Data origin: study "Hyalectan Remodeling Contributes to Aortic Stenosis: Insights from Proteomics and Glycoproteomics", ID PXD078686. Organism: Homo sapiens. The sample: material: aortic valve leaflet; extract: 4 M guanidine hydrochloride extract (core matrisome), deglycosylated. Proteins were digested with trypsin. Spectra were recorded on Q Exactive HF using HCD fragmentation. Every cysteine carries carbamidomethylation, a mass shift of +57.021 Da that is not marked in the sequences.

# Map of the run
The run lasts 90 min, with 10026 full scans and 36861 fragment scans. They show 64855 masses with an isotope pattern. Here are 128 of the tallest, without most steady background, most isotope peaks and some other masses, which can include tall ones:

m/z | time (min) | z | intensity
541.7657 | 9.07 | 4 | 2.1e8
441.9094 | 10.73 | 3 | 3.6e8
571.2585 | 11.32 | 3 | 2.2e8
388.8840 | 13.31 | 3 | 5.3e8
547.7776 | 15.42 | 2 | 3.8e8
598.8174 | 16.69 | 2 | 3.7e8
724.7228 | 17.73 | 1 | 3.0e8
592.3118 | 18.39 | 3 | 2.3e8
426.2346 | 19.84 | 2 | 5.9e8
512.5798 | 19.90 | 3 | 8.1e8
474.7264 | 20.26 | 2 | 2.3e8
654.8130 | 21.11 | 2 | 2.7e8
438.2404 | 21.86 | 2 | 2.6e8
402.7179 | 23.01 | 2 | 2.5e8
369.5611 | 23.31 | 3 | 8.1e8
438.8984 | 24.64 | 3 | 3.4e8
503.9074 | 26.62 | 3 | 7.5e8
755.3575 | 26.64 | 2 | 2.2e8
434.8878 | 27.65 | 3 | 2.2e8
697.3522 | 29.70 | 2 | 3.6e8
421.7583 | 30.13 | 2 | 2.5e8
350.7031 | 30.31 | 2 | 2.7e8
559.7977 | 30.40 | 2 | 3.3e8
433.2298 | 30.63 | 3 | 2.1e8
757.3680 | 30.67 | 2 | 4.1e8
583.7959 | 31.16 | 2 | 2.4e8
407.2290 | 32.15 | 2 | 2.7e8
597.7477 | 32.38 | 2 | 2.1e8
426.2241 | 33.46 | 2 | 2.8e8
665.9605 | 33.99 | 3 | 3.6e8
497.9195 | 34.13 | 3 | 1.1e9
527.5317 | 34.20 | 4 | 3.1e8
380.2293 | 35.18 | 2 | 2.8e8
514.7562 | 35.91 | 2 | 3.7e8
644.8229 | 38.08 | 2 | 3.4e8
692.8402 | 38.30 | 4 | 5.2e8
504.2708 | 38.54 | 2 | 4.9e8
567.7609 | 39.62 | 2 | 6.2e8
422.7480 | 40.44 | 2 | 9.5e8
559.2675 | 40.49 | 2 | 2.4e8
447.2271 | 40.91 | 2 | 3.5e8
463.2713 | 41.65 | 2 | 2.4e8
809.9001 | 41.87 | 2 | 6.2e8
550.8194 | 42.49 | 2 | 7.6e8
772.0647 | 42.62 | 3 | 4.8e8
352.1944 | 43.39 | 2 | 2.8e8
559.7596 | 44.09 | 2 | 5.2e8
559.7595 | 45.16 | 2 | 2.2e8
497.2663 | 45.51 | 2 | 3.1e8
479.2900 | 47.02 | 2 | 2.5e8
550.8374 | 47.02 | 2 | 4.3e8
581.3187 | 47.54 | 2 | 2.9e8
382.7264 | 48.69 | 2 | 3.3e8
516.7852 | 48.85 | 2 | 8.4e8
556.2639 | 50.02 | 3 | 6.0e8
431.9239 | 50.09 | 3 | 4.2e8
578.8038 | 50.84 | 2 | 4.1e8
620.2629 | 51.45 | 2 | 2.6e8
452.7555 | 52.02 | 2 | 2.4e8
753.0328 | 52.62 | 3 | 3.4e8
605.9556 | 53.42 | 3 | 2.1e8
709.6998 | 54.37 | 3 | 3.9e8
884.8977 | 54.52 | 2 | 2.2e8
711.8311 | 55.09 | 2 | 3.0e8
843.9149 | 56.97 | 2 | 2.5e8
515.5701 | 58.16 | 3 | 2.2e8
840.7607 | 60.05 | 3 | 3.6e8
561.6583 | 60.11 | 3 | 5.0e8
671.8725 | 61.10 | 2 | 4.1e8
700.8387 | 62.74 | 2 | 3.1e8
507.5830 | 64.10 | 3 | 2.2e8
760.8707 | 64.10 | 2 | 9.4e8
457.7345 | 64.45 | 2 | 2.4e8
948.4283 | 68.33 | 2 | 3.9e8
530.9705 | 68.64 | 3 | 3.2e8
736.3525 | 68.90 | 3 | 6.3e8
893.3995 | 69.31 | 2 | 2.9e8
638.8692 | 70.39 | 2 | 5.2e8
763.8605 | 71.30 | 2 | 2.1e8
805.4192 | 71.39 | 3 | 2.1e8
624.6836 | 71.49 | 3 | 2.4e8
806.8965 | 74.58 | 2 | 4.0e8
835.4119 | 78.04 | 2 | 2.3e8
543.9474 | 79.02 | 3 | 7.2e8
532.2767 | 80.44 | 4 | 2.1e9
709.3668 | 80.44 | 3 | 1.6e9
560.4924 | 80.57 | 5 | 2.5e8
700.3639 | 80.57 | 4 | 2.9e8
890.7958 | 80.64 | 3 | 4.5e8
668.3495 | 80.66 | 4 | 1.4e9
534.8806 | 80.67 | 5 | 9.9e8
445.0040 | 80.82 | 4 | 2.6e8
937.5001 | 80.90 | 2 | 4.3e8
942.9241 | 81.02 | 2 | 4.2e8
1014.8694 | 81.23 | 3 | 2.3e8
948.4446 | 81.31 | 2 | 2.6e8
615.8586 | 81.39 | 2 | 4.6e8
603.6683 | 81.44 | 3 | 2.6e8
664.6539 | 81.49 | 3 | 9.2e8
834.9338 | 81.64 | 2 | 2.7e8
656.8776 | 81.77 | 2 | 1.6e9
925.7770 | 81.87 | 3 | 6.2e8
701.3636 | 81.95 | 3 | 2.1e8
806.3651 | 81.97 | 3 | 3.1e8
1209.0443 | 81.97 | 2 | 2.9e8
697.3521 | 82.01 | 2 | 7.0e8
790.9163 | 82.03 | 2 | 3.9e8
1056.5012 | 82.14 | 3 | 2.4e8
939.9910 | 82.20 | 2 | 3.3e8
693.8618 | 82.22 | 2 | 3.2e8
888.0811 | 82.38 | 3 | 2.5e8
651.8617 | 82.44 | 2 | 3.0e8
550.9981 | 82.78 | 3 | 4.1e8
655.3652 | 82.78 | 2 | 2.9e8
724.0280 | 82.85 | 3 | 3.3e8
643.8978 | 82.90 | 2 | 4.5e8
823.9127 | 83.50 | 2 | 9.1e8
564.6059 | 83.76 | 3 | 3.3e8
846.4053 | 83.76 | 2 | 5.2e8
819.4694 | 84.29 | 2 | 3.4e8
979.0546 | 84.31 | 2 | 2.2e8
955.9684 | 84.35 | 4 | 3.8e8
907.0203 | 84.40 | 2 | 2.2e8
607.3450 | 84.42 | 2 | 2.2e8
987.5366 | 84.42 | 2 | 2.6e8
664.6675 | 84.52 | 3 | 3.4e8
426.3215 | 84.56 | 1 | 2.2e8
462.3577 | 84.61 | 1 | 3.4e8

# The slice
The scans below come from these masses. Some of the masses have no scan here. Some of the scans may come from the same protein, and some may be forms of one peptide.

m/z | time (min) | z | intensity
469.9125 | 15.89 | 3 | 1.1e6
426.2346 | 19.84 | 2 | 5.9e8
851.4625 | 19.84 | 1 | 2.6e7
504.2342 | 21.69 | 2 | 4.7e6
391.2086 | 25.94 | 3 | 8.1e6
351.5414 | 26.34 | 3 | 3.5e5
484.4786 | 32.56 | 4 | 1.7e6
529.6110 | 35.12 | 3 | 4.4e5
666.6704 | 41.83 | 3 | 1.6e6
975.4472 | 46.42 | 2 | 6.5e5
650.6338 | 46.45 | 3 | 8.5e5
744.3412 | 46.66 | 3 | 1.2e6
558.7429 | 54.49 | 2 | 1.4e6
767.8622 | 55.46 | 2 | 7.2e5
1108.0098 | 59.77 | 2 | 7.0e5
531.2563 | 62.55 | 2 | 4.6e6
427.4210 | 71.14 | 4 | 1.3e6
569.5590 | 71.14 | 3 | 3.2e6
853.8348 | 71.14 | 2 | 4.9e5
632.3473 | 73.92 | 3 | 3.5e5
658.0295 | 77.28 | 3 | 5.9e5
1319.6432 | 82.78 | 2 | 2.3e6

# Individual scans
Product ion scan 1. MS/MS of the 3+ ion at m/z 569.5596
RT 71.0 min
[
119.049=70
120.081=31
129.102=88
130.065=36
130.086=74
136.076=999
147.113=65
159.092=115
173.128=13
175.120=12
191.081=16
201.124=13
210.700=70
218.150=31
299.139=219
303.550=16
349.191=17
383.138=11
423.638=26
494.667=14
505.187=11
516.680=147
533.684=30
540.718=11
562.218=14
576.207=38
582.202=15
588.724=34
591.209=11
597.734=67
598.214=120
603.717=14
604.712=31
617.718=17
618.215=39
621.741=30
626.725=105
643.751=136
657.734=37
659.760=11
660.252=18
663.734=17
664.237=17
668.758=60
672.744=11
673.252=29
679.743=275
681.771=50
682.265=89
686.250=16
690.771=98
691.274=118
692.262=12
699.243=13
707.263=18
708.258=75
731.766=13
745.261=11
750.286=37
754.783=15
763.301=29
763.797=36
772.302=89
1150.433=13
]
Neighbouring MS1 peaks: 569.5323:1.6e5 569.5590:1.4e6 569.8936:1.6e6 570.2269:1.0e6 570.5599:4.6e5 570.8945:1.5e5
Ranking:
#1 YYWGGQYTWDMAK and a calcium ion in place of two protons (+37.947 Da), position not fixed by the fragments (0.90)
Identified fragments:
- 136.076: Y immonium
- 299.139: a2
- 691.274: y11^2+ iso1
- 159.092: W immonium
- 690.771: y11^2+
- 682.265: y11-NH3^2+
- 772.302: y12^2+
- 129.102: y1-H2O
- 130.086: y1-NH3
- 597.734: y10^2+
- 147.113: y1
- 681.771: y11-H2O^2+
- 763.797: y12-NH3^2+
- 588.724: y10-H2O^2+
- 218.150: y2
- 763.301: y12-H2O^2+
- 349.191: y3
- 201.124: y2-NH3

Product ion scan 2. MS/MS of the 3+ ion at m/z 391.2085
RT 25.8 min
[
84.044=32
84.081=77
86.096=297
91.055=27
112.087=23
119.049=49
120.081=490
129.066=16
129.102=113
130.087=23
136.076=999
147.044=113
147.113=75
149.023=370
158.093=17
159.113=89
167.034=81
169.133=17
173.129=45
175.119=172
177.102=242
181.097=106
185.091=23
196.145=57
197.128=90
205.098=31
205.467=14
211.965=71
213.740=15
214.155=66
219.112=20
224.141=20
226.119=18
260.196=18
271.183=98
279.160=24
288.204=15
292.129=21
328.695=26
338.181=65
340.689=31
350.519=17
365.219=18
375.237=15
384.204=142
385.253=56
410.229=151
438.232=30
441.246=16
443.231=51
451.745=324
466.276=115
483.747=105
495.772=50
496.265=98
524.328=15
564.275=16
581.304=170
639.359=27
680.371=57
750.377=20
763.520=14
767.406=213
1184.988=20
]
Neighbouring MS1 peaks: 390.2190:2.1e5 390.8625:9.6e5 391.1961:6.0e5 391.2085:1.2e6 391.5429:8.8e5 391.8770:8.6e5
Ranking:
#1 YQISVN(+0.98)KYR (0.99)
Identified fragments:
- 136.076: Y immonium
- 86.096: L/I immonium
- 767.406: y6
- 175.119: y1
- 581.304: y4
- 384.204: y6^2+
- 466.276: y3
- 496.265: y8-NH3^2+
- 84.081: K-NH3 immonium
- 338.181: y2
- 680.371: y5
- 495.772: y8-H2O^2+
- 84.044: Q-NH3 immonium
- 340.689: y5^2+
- 112.087: R-NH3 immonium
- 292.129: b2
- 750.377: y6-NH3
- 158.093: y1-NH3
- 564.275: y4-NH3

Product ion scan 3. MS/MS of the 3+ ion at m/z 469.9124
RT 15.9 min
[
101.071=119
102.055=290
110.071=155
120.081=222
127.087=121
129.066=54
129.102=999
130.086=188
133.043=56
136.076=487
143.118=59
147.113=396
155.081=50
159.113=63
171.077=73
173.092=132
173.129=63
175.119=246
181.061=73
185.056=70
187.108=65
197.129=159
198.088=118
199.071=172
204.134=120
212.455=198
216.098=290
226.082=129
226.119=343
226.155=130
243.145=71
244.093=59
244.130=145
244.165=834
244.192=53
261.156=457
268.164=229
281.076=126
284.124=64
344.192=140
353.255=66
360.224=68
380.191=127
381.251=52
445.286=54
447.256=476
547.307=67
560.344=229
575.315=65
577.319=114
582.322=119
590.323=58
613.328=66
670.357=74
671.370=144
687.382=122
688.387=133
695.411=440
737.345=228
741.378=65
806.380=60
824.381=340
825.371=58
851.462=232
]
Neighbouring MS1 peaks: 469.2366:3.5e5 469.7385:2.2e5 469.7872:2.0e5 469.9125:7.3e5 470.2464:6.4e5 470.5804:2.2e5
Ranking:
#1 NEANKYQISVNK (0.99)
Identified fragments:
- 129.102: y1-H2O
- 136.076: Y immonium
- 447.256: y4
- 261.156: y2
- 147.113: y1
- 102.055: E immonium
- 216.098: a2
- 851.462: y7
- 560.344: y5
- 130.086: y1-NH3
- 244.130: y2-NH3
- 671.370: y6-NH3
- 226.082: b2-H2O
- 101.071: Q immonium
- 243.145: y2-H2O
- 360.224: y3
- 547.307: y9^2+
- 244.093: b2

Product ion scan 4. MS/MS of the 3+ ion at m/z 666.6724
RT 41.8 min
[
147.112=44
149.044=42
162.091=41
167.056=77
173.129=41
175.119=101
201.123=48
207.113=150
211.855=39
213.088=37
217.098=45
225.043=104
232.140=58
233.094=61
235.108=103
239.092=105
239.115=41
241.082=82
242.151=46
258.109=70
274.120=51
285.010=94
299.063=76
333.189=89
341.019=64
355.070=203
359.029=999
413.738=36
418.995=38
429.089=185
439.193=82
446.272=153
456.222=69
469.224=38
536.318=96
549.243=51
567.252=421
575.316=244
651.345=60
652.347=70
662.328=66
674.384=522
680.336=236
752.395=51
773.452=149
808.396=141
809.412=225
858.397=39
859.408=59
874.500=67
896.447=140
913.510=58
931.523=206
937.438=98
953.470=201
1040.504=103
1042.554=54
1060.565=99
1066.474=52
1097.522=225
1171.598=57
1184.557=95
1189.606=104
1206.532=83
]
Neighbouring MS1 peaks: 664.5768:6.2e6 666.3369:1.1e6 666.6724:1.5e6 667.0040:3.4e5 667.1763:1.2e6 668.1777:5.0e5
Ranking: no peptide assigned

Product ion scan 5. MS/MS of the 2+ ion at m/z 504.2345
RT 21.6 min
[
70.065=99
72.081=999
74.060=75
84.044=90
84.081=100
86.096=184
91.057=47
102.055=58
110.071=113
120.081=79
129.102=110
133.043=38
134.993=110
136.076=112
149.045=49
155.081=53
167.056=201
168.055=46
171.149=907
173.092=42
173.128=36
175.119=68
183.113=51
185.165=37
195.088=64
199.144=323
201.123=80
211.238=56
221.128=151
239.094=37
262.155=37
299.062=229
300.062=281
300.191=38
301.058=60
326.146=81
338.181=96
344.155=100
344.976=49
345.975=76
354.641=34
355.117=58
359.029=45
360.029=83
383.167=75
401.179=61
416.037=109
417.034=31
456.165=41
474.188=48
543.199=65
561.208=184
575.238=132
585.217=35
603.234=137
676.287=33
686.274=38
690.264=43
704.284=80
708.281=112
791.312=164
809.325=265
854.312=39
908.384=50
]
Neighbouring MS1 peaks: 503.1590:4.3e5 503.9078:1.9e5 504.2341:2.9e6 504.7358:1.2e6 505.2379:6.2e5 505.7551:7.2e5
Ranking:
#1 VVTFCGHTS (0.99)
Identified fragments:
- 72.081: V immonium
- 171.149: a2
- 199.144: b2
- 809.325: y7
- 561.208: y5
- 791.312: y7-H2O
- 110.071: H immonium
- 708.281: y6
- 344.155: y3
- 326.146: y3-H2O
- 201.123: VT internal
- 120.081: F immonium
- 383.167: y4-H2O
- 74.060: T immonium
- 543.199: y5-H2O
- 195.088: GH internal
- 401.179: y4
- 355.117: CGH internal
- 183.113: VT-H2O internal
- 908.384: y8
- 690.264: y6-H2O
- 456.165: CGHT internal
- 133.043: C(cam) immonium
- 300.191: b3
- 173.128: VT-CO internal
- 354.641: y6^2+

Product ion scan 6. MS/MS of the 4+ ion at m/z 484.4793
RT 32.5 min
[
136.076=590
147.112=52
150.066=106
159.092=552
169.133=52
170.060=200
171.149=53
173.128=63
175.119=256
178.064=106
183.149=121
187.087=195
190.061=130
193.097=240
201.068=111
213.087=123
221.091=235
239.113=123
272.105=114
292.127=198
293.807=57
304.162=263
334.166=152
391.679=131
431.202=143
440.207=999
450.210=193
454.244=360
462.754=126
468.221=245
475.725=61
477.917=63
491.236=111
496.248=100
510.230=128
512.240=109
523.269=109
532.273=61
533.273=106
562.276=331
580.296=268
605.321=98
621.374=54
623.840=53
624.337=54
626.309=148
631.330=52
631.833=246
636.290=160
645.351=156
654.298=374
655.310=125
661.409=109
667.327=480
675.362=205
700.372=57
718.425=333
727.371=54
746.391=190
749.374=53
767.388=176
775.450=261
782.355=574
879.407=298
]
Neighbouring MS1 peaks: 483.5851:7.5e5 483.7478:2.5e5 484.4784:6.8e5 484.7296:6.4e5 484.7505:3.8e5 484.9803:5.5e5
Ranking:
#1 HTASAWLMSAPN(+0.98)SGPHNR (0.99)
Identified fragments:
- 440.207: y8^2+
- 782.355: y7
- 159.092: W immonium
- 667.327: y6
- 654.298: b6
- 879.407: y8
- 580.296: y5
- 175.119: y1
- 468.221: b5
- 450.210: b5-H2O
- 767.388: b7
- 636.290: b6-H2O
- 334.166: y6^2+
- 626.309: a6
- 431.202: y8-H2O^2+
- 391.679: y7^2+
- 213.087: PN(+0.98) internal
- 239.113: b2
- 523.269: y4
- 475.725: y9^2+
- 293.807: y8^3+
- 749.374: b7-H2O

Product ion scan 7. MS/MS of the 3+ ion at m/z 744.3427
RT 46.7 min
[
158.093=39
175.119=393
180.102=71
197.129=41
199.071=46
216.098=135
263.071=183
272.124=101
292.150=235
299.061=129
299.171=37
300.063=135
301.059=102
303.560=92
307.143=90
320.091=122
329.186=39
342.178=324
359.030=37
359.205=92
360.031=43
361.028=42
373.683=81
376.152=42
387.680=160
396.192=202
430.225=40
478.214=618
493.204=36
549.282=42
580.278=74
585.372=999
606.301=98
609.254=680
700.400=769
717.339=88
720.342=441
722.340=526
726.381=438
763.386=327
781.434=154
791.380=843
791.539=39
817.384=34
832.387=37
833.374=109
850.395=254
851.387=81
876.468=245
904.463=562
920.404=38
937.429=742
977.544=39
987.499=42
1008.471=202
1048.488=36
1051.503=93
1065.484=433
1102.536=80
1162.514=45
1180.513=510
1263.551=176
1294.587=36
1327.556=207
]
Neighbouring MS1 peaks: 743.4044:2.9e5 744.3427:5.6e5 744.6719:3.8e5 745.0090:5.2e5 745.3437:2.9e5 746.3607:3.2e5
Ranking:
#1 YRGTAGNALM(+15.99)DGASQLMGEN(+0.98)R selected as M+2 (0.55)
#2 YRGTAGNALM(+15.99)DGASQ(+0.98)LMGENR selected as M+2 (0.05)
Identified fragments, taking the likeliest candidate:
- 791.380: b8
- 904.463: b9
- 722.340: parent-CH4SO^3+
- 720.342: b7
- 175.119: y1
- 763.386: a8
- 876.468: a9
- 396.192: b8^2+
- 387.680: b8-NH3^2+
- 216.098: GAS internal
- 320.091: M(+15.99)DG internal
- 606.301: b6
- 1051.503: b10
- 987.499: b10-CH4SO
- 549.282: b5
- 376.152: LM(+15.99)D internal
- 158.093: y1-NH3
- 299.171: NAL internal
- 1294.587: b13

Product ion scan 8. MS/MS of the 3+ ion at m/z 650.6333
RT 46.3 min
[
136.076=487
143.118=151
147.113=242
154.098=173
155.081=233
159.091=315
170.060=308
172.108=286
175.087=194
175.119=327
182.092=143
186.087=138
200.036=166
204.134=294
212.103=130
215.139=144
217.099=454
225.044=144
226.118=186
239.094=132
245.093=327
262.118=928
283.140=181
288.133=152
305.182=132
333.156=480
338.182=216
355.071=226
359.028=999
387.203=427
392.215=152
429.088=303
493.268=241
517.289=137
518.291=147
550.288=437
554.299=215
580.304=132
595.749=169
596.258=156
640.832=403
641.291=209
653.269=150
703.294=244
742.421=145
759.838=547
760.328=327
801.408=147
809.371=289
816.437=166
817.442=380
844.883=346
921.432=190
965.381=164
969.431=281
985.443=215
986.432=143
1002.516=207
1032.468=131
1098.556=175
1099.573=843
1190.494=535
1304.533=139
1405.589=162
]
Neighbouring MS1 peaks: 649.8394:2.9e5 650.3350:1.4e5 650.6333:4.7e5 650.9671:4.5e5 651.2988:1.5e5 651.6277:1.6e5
Ranking:
#1 FNAVLTNPQGDYDTSTGK with a sodium ion in place of a proton (+21.982 Da); the site is not settled (0.90)
Identified fragments:
- 262.118: b2
- 759.838: y14^2+
- 1190.494: y11
- 136.076: Y immonium
- 333.156: b3
- 844.883: y16^2+
- 245.093: b2-NH3
- 204.134: y2
- 809.371: y15^2+
- 703.294: y13^2+
- 147.113: y1
- 493.268: y5
- 283.140: PQG internal
- 595.749: y11^2+
- 965.381: y9
- 1405.589: y13
- 392.215: y4
- 1304.533: y12
- 305.182: y3

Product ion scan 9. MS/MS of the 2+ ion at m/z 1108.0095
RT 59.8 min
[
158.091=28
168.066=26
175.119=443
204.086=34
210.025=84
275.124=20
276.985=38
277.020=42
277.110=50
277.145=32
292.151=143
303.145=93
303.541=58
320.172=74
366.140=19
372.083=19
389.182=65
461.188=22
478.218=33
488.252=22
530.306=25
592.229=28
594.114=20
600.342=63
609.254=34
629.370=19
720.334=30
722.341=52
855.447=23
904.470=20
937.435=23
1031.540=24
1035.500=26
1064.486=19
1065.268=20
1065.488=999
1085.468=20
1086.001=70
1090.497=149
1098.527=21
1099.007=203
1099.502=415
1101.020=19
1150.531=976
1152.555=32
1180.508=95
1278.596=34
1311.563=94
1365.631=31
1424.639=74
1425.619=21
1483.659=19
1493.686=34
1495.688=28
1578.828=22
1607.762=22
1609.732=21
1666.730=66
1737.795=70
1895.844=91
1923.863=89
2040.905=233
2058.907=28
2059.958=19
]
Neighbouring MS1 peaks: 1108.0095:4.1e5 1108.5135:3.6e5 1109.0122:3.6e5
Ranking:
#1 YRGTAGNALMDGASQLMGEN(+0.98)R selected as M+2 (0.90)
Identified fragments:
- 1150.531: b11
- 175.119: y1
- 303.145: b2-NH3
- 1923.863: b19
- 320.172: b2
- 1737.795: b17
- 1278.596: b13
- 1493.686: b15
- 1365.631: b14
- 720.334: b7
- 158.091: y1-NH3
- 1035.500: b10
- 904.470: b9

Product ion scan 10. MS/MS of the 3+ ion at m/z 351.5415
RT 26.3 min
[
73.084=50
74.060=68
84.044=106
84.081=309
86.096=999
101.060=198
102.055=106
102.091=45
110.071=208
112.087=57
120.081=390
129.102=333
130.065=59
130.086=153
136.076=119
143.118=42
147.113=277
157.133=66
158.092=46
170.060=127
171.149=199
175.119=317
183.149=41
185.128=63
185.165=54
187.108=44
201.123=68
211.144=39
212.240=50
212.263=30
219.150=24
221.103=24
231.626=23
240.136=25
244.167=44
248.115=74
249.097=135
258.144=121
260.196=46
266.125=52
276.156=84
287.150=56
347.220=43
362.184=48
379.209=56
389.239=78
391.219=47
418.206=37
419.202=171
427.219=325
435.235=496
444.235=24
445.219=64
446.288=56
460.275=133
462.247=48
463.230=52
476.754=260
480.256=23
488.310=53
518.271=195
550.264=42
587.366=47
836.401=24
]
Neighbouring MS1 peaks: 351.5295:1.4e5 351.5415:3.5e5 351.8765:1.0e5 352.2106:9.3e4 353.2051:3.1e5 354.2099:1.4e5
Ranking:
#1 QHITLALEK (0.99)
Identified fragments:
- 86.096: L/I immonium
- 129.102: y1-H2O
- 84.081: K-NH3 immonium
- 147.113: y1
- 110.071: H immonium
- 130.086: y1-NH3
- 249.097: b2-NH3
- 460.275: y4
- 258.144: y2-H2O
- 102.055: E immonium
- 84.044: E-H2O immonium
- 276.156: y2
- 389.239: y3
- 248.115: b2-H2O
- 74.060: y1^2+
- 379.209: b3
- 266.125: b2
- 463.230: b4-NH3
- 462.247: b4-H2O
- 362.184: b3-NH3
- 231.626: b4-H2O^2+
- 480.256: b4

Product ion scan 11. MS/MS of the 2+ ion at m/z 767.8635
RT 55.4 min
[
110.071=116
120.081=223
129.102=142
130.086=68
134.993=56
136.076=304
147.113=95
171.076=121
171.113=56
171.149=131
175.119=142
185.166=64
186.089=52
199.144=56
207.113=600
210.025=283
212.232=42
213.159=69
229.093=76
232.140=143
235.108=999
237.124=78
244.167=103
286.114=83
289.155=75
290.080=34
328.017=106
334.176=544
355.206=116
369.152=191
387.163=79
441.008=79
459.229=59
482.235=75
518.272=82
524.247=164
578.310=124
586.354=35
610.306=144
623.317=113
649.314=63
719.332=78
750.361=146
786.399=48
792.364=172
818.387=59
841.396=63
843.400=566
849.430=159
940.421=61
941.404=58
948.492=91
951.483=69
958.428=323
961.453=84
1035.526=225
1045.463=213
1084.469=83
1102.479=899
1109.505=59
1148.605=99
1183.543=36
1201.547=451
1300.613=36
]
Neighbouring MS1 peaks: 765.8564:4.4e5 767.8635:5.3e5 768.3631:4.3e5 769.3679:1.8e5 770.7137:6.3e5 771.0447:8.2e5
Ranking:
#1 SFVVGSDGYVYEGR (0.99)
Identified fragments:
- 235.108: b2
- 1102.479: y10
- 207.113: a2
- 843.400: y7
- 334.176: b3
- 1201.547: y11
- 958.428: y8
- 136.076: Y immonium
- 120.081: F immonium
- 1045.463: y9
- 524.247: y4
- 232.140: y2
- 175.119: y1
- 171.149: VV-CO internal
- 623.317: y5
- 1084.469: y10-H2O
- 940.421: y8-H2O
- 941.404: y8-NH3
- 199.144: VV internal
- 1183.543: y11-H2O
- 1300.613: y12

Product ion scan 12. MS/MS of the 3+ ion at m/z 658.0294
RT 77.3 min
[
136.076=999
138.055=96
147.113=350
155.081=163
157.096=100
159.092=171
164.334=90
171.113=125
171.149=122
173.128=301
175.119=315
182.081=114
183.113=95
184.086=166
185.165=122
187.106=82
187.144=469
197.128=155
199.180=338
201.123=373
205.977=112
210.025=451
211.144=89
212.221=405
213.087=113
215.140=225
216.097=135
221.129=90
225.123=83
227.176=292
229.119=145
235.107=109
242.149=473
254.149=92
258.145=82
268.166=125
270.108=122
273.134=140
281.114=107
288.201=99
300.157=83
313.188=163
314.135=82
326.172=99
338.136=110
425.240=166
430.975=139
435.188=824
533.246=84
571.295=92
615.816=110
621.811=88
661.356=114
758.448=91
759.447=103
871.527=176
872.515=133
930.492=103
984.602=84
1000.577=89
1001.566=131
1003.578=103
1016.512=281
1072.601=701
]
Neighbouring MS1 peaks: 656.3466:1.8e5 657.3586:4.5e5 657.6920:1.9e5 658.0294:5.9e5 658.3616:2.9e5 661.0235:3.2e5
Ranking: not identified

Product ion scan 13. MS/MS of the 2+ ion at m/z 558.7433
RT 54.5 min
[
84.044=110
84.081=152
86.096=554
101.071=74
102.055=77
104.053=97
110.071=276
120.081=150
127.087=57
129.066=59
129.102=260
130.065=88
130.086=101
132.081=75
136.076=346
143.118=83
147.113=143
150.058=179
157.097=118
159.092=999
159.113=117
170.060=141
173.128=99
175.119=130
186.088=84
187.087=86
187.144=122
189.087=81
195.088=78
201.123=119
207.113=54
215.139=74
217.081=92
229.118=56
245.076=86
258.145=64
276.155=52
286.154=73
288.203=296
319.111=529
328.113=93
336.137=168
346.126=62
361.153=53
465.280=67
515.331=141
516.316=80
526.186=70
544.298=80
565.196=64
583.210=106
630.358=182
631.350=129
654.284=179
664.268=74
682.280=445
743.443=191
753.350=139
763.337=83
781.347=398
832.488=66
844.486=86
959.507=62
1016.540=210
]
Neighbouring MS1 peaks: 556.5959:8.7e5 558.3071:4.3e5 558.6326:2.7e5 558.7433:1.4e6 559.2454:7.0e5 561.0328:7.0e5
Ranking:
#1 HGTDDGVVWM (0.99)
Identified fragments:
- 159.092: W immonium
- 682.280: b7
- 781.347: b8
- 110.071: H immonium
- 654.284: a7
- 150.058: y1
- 336.137: y2
- 753.350: a8
- 583.210: b6
- 104.053: M immonium
- 763.337: b8-H2O
- 195.088: b2
- 664.268: b7-H2O
- 526.186: b5
- 565.196: b6-H2O

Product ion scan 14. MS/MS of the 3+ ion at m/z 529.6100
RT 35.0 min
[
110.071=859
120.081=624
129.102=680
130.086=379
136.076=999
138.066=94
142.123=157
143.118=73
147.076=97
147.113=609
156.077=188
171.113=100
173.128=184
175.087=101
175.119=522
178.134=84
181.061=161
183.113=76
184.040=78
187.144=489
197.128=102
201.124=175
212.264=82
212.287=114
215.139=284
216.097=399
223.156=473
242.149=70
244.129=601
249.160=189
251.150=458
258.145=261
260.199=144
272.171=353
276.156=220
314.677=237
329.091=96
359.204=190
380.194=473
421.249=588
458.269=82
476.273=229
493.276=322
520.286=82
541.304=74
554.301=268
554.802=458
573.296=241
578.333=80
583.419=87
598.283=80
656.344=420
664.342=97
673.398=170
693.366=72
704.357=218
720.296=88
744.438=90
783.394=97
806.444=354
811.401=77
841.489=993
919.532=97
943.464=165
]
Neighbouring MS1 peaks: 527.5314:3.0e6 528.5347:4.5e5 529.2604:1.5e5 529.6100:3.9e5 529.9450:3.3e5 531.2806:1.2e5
Ranking:
#1 LEHLYLNNNSIEK (0.99)
Identified fragments:
- 136.076: Y immonium
- 110.071: H immonium
- 129.102: y1-H2O
- 147.113: y1
- 380.194: b3
- 656.344: b5
- 130.086: y1-NH3
- 493.276: b4
- 215.139: a2
- 258.145: y2-H2O
- 573.296: y5-NH3
- 476.273: y4
- 276.156: y2
- 704.357: y6
- 664.342: y11-NH3^2+

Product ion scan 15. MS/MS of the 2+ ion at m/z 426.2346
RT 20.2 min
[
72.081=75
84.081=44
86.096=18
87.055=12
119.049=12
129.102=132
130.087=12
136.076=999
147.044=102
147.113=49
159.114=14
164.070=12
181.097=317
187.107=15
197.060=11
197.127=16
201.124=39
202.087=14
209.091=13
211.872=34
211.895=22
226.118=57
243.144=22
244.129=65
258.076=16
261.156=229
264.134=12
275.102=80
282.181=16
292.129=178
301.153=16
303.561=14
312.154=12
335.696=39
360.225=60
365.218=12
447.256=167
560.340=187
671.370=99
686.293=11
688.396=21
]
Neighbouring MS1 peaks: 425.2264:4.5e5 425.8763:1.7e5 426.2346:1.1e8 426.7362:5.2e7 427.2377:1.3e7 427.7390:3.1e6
Compared with scan 3, this peptide measures about 556.26 Da lighter. The peaks in common include that scan's y1, y2, y3, y4 and y5.
Ranking:
#1 YQISVNK (0.99)
Identified fragments:
- 136.076: Y immonium
- 261.156: y2
- 560.340: y5
- 292.129: b2
- 447.256: y4
- 129.102: y1-H2O
- 671.370: y6-NH3
- 275.102: b2-NH3
- 72.081: V immonium
- 244.129: y2-NH3
- 360.225: y3
- 147.113: y1
- 84.081: K-NH3 immonium
- 201.124: IS internal
- 335.696: y6-H2O^2+
- 243.144: y2-H2O
- 688.396: y6
- 86.096: L/I immonium
- 301.153: SVN internal
- 187.107: SV internal
- 159.114: SV-CO internal
- 130.087: y1-NH3
- 87.055: N immonium
- 264.134: a2

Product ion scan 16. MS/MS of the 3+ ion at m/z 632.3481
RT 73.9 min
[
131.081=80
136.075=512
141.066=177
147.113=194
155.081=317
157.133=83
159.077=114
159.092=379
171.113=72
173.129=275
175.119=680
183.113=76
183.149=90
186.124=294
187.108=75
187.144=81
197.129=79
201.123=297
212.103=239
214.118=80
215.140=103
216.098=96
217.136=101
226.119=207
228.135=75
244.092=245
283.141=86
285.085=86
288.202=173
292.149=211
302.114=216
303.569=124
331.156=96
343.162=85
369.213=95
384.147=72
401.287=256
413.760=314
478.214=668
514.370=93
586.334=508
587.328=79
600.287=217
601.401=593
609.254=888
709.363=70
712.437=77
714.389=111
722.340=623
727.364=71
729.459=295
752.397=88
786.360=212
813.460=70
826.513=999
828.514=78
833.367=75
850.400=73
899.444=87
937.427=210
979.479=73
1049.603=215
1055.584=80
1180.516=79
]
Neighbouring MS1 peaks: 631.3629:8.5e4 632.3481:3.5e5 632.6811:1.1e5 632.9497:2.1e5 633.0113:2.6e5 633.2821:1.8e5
Ranking:
#1 GPITSAAELNDPQSILLR (0.99)
Identified fragments:
- 826.513: y7
- 175.119: y1
- 601.401: y5
- 155.081: b2
- 413.760: y7^2+
- 729.459: y6
- 401.287: y3
- 288.202: y2
- 369.213: b4
- 514.370: y4
- 343.162: LND internal
- 1055.584: y9
- 712.437: y6-NH3
- 727.364: b8

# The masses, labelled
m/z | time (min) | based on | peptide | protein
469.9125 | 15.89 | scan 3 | NEANKYQISVNK | FGB
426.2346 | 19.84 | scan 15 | YQISVNK | FGB
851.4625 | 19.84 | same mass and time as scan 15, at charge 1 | YQISVNK | FGB
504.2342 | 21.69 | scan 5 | VVTFCGHTS | C1QC
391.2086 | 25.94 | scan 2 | YQISVN(+0.98)KYR | FGB
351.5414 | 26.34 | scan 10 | QHITLALEK | IMMT
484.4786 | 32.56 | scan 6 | HTASAWLMSAPN(+0.98)SGPHNR | PGLYRP2
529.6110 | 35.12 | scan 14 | LEHLYLNNNSIEK | PRELP
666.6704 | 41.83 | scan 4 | not assigned | -
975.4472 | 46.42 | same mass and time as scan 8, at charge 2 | FNAVLTNPQGDYDTSTGK, carrying a sodium ion in place of a proton (+21.982 Da) at an undetermined site | C1QC
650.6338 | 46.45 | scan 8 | FNAVLTNPQGDYDTSTGK with a sodium ion in place of a proton (+21.982 Da); the site is not settled | C1QC
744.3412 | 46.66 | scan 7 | YRGTAGNALM(+15.99)DGASQLMGEN(+0.98)R selected as M+2 (uncertain) | FGB, if the peptide is right
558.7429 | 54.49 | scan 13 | HGTDDGVVWM | FGB
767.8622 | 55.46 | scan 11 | SFVVGSDGYVYEGR | PGLYRP2
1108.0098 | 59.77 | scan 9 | YRGTAGNALMDGASQLMGEN(+0.98)R selected as M+2 | FGB
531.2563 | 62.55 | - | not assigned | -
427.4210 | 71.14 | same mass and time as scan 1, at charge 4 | YYWGGQYTWDMAK plus a calcium ion in place of two protons (+37.947 Da), site not determined | FGB
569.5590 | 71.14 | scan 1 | YYWGGQYTWDMAK, carrying a calcium ion in place of two protons (+37.947 Da) at an undetermined site | FGB
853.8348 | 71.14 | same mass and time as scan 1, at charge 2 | YYWGGQYTWDMAK, carrying a calcium ion in place of two protons (+37.947 Da) at an undetermined site | FGB
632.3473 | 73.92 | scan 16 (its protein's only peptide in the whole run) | GPITSAAELNDPQSILLR | ENG (rests on one peptide)
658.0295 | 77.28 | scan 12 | not assigned | -
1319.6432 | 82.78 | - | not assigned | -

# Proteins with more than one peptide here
- Scans 1, 2, 3, 9, 13 and 15: 6 peptides of Fibrinogen beta chain (FGB, P02675). These scans cover residues 363-395 and 446-468 of its 491 residues. Scan 7 may belong here too.
- Scans 5 and 8: 2 peptides of Complement C1q subcomponent subunit C (C1QC, P02747). These scans cover residues 140-157 and 189-197 of its 245 residues.
- Scans 6 and 11: 2 peptides of N-acetylmuramoyl-L-alanine amidase (PGLYRP2, Q96PD5). These scans cover residues 48-65 and 448-461 of its 576 residues.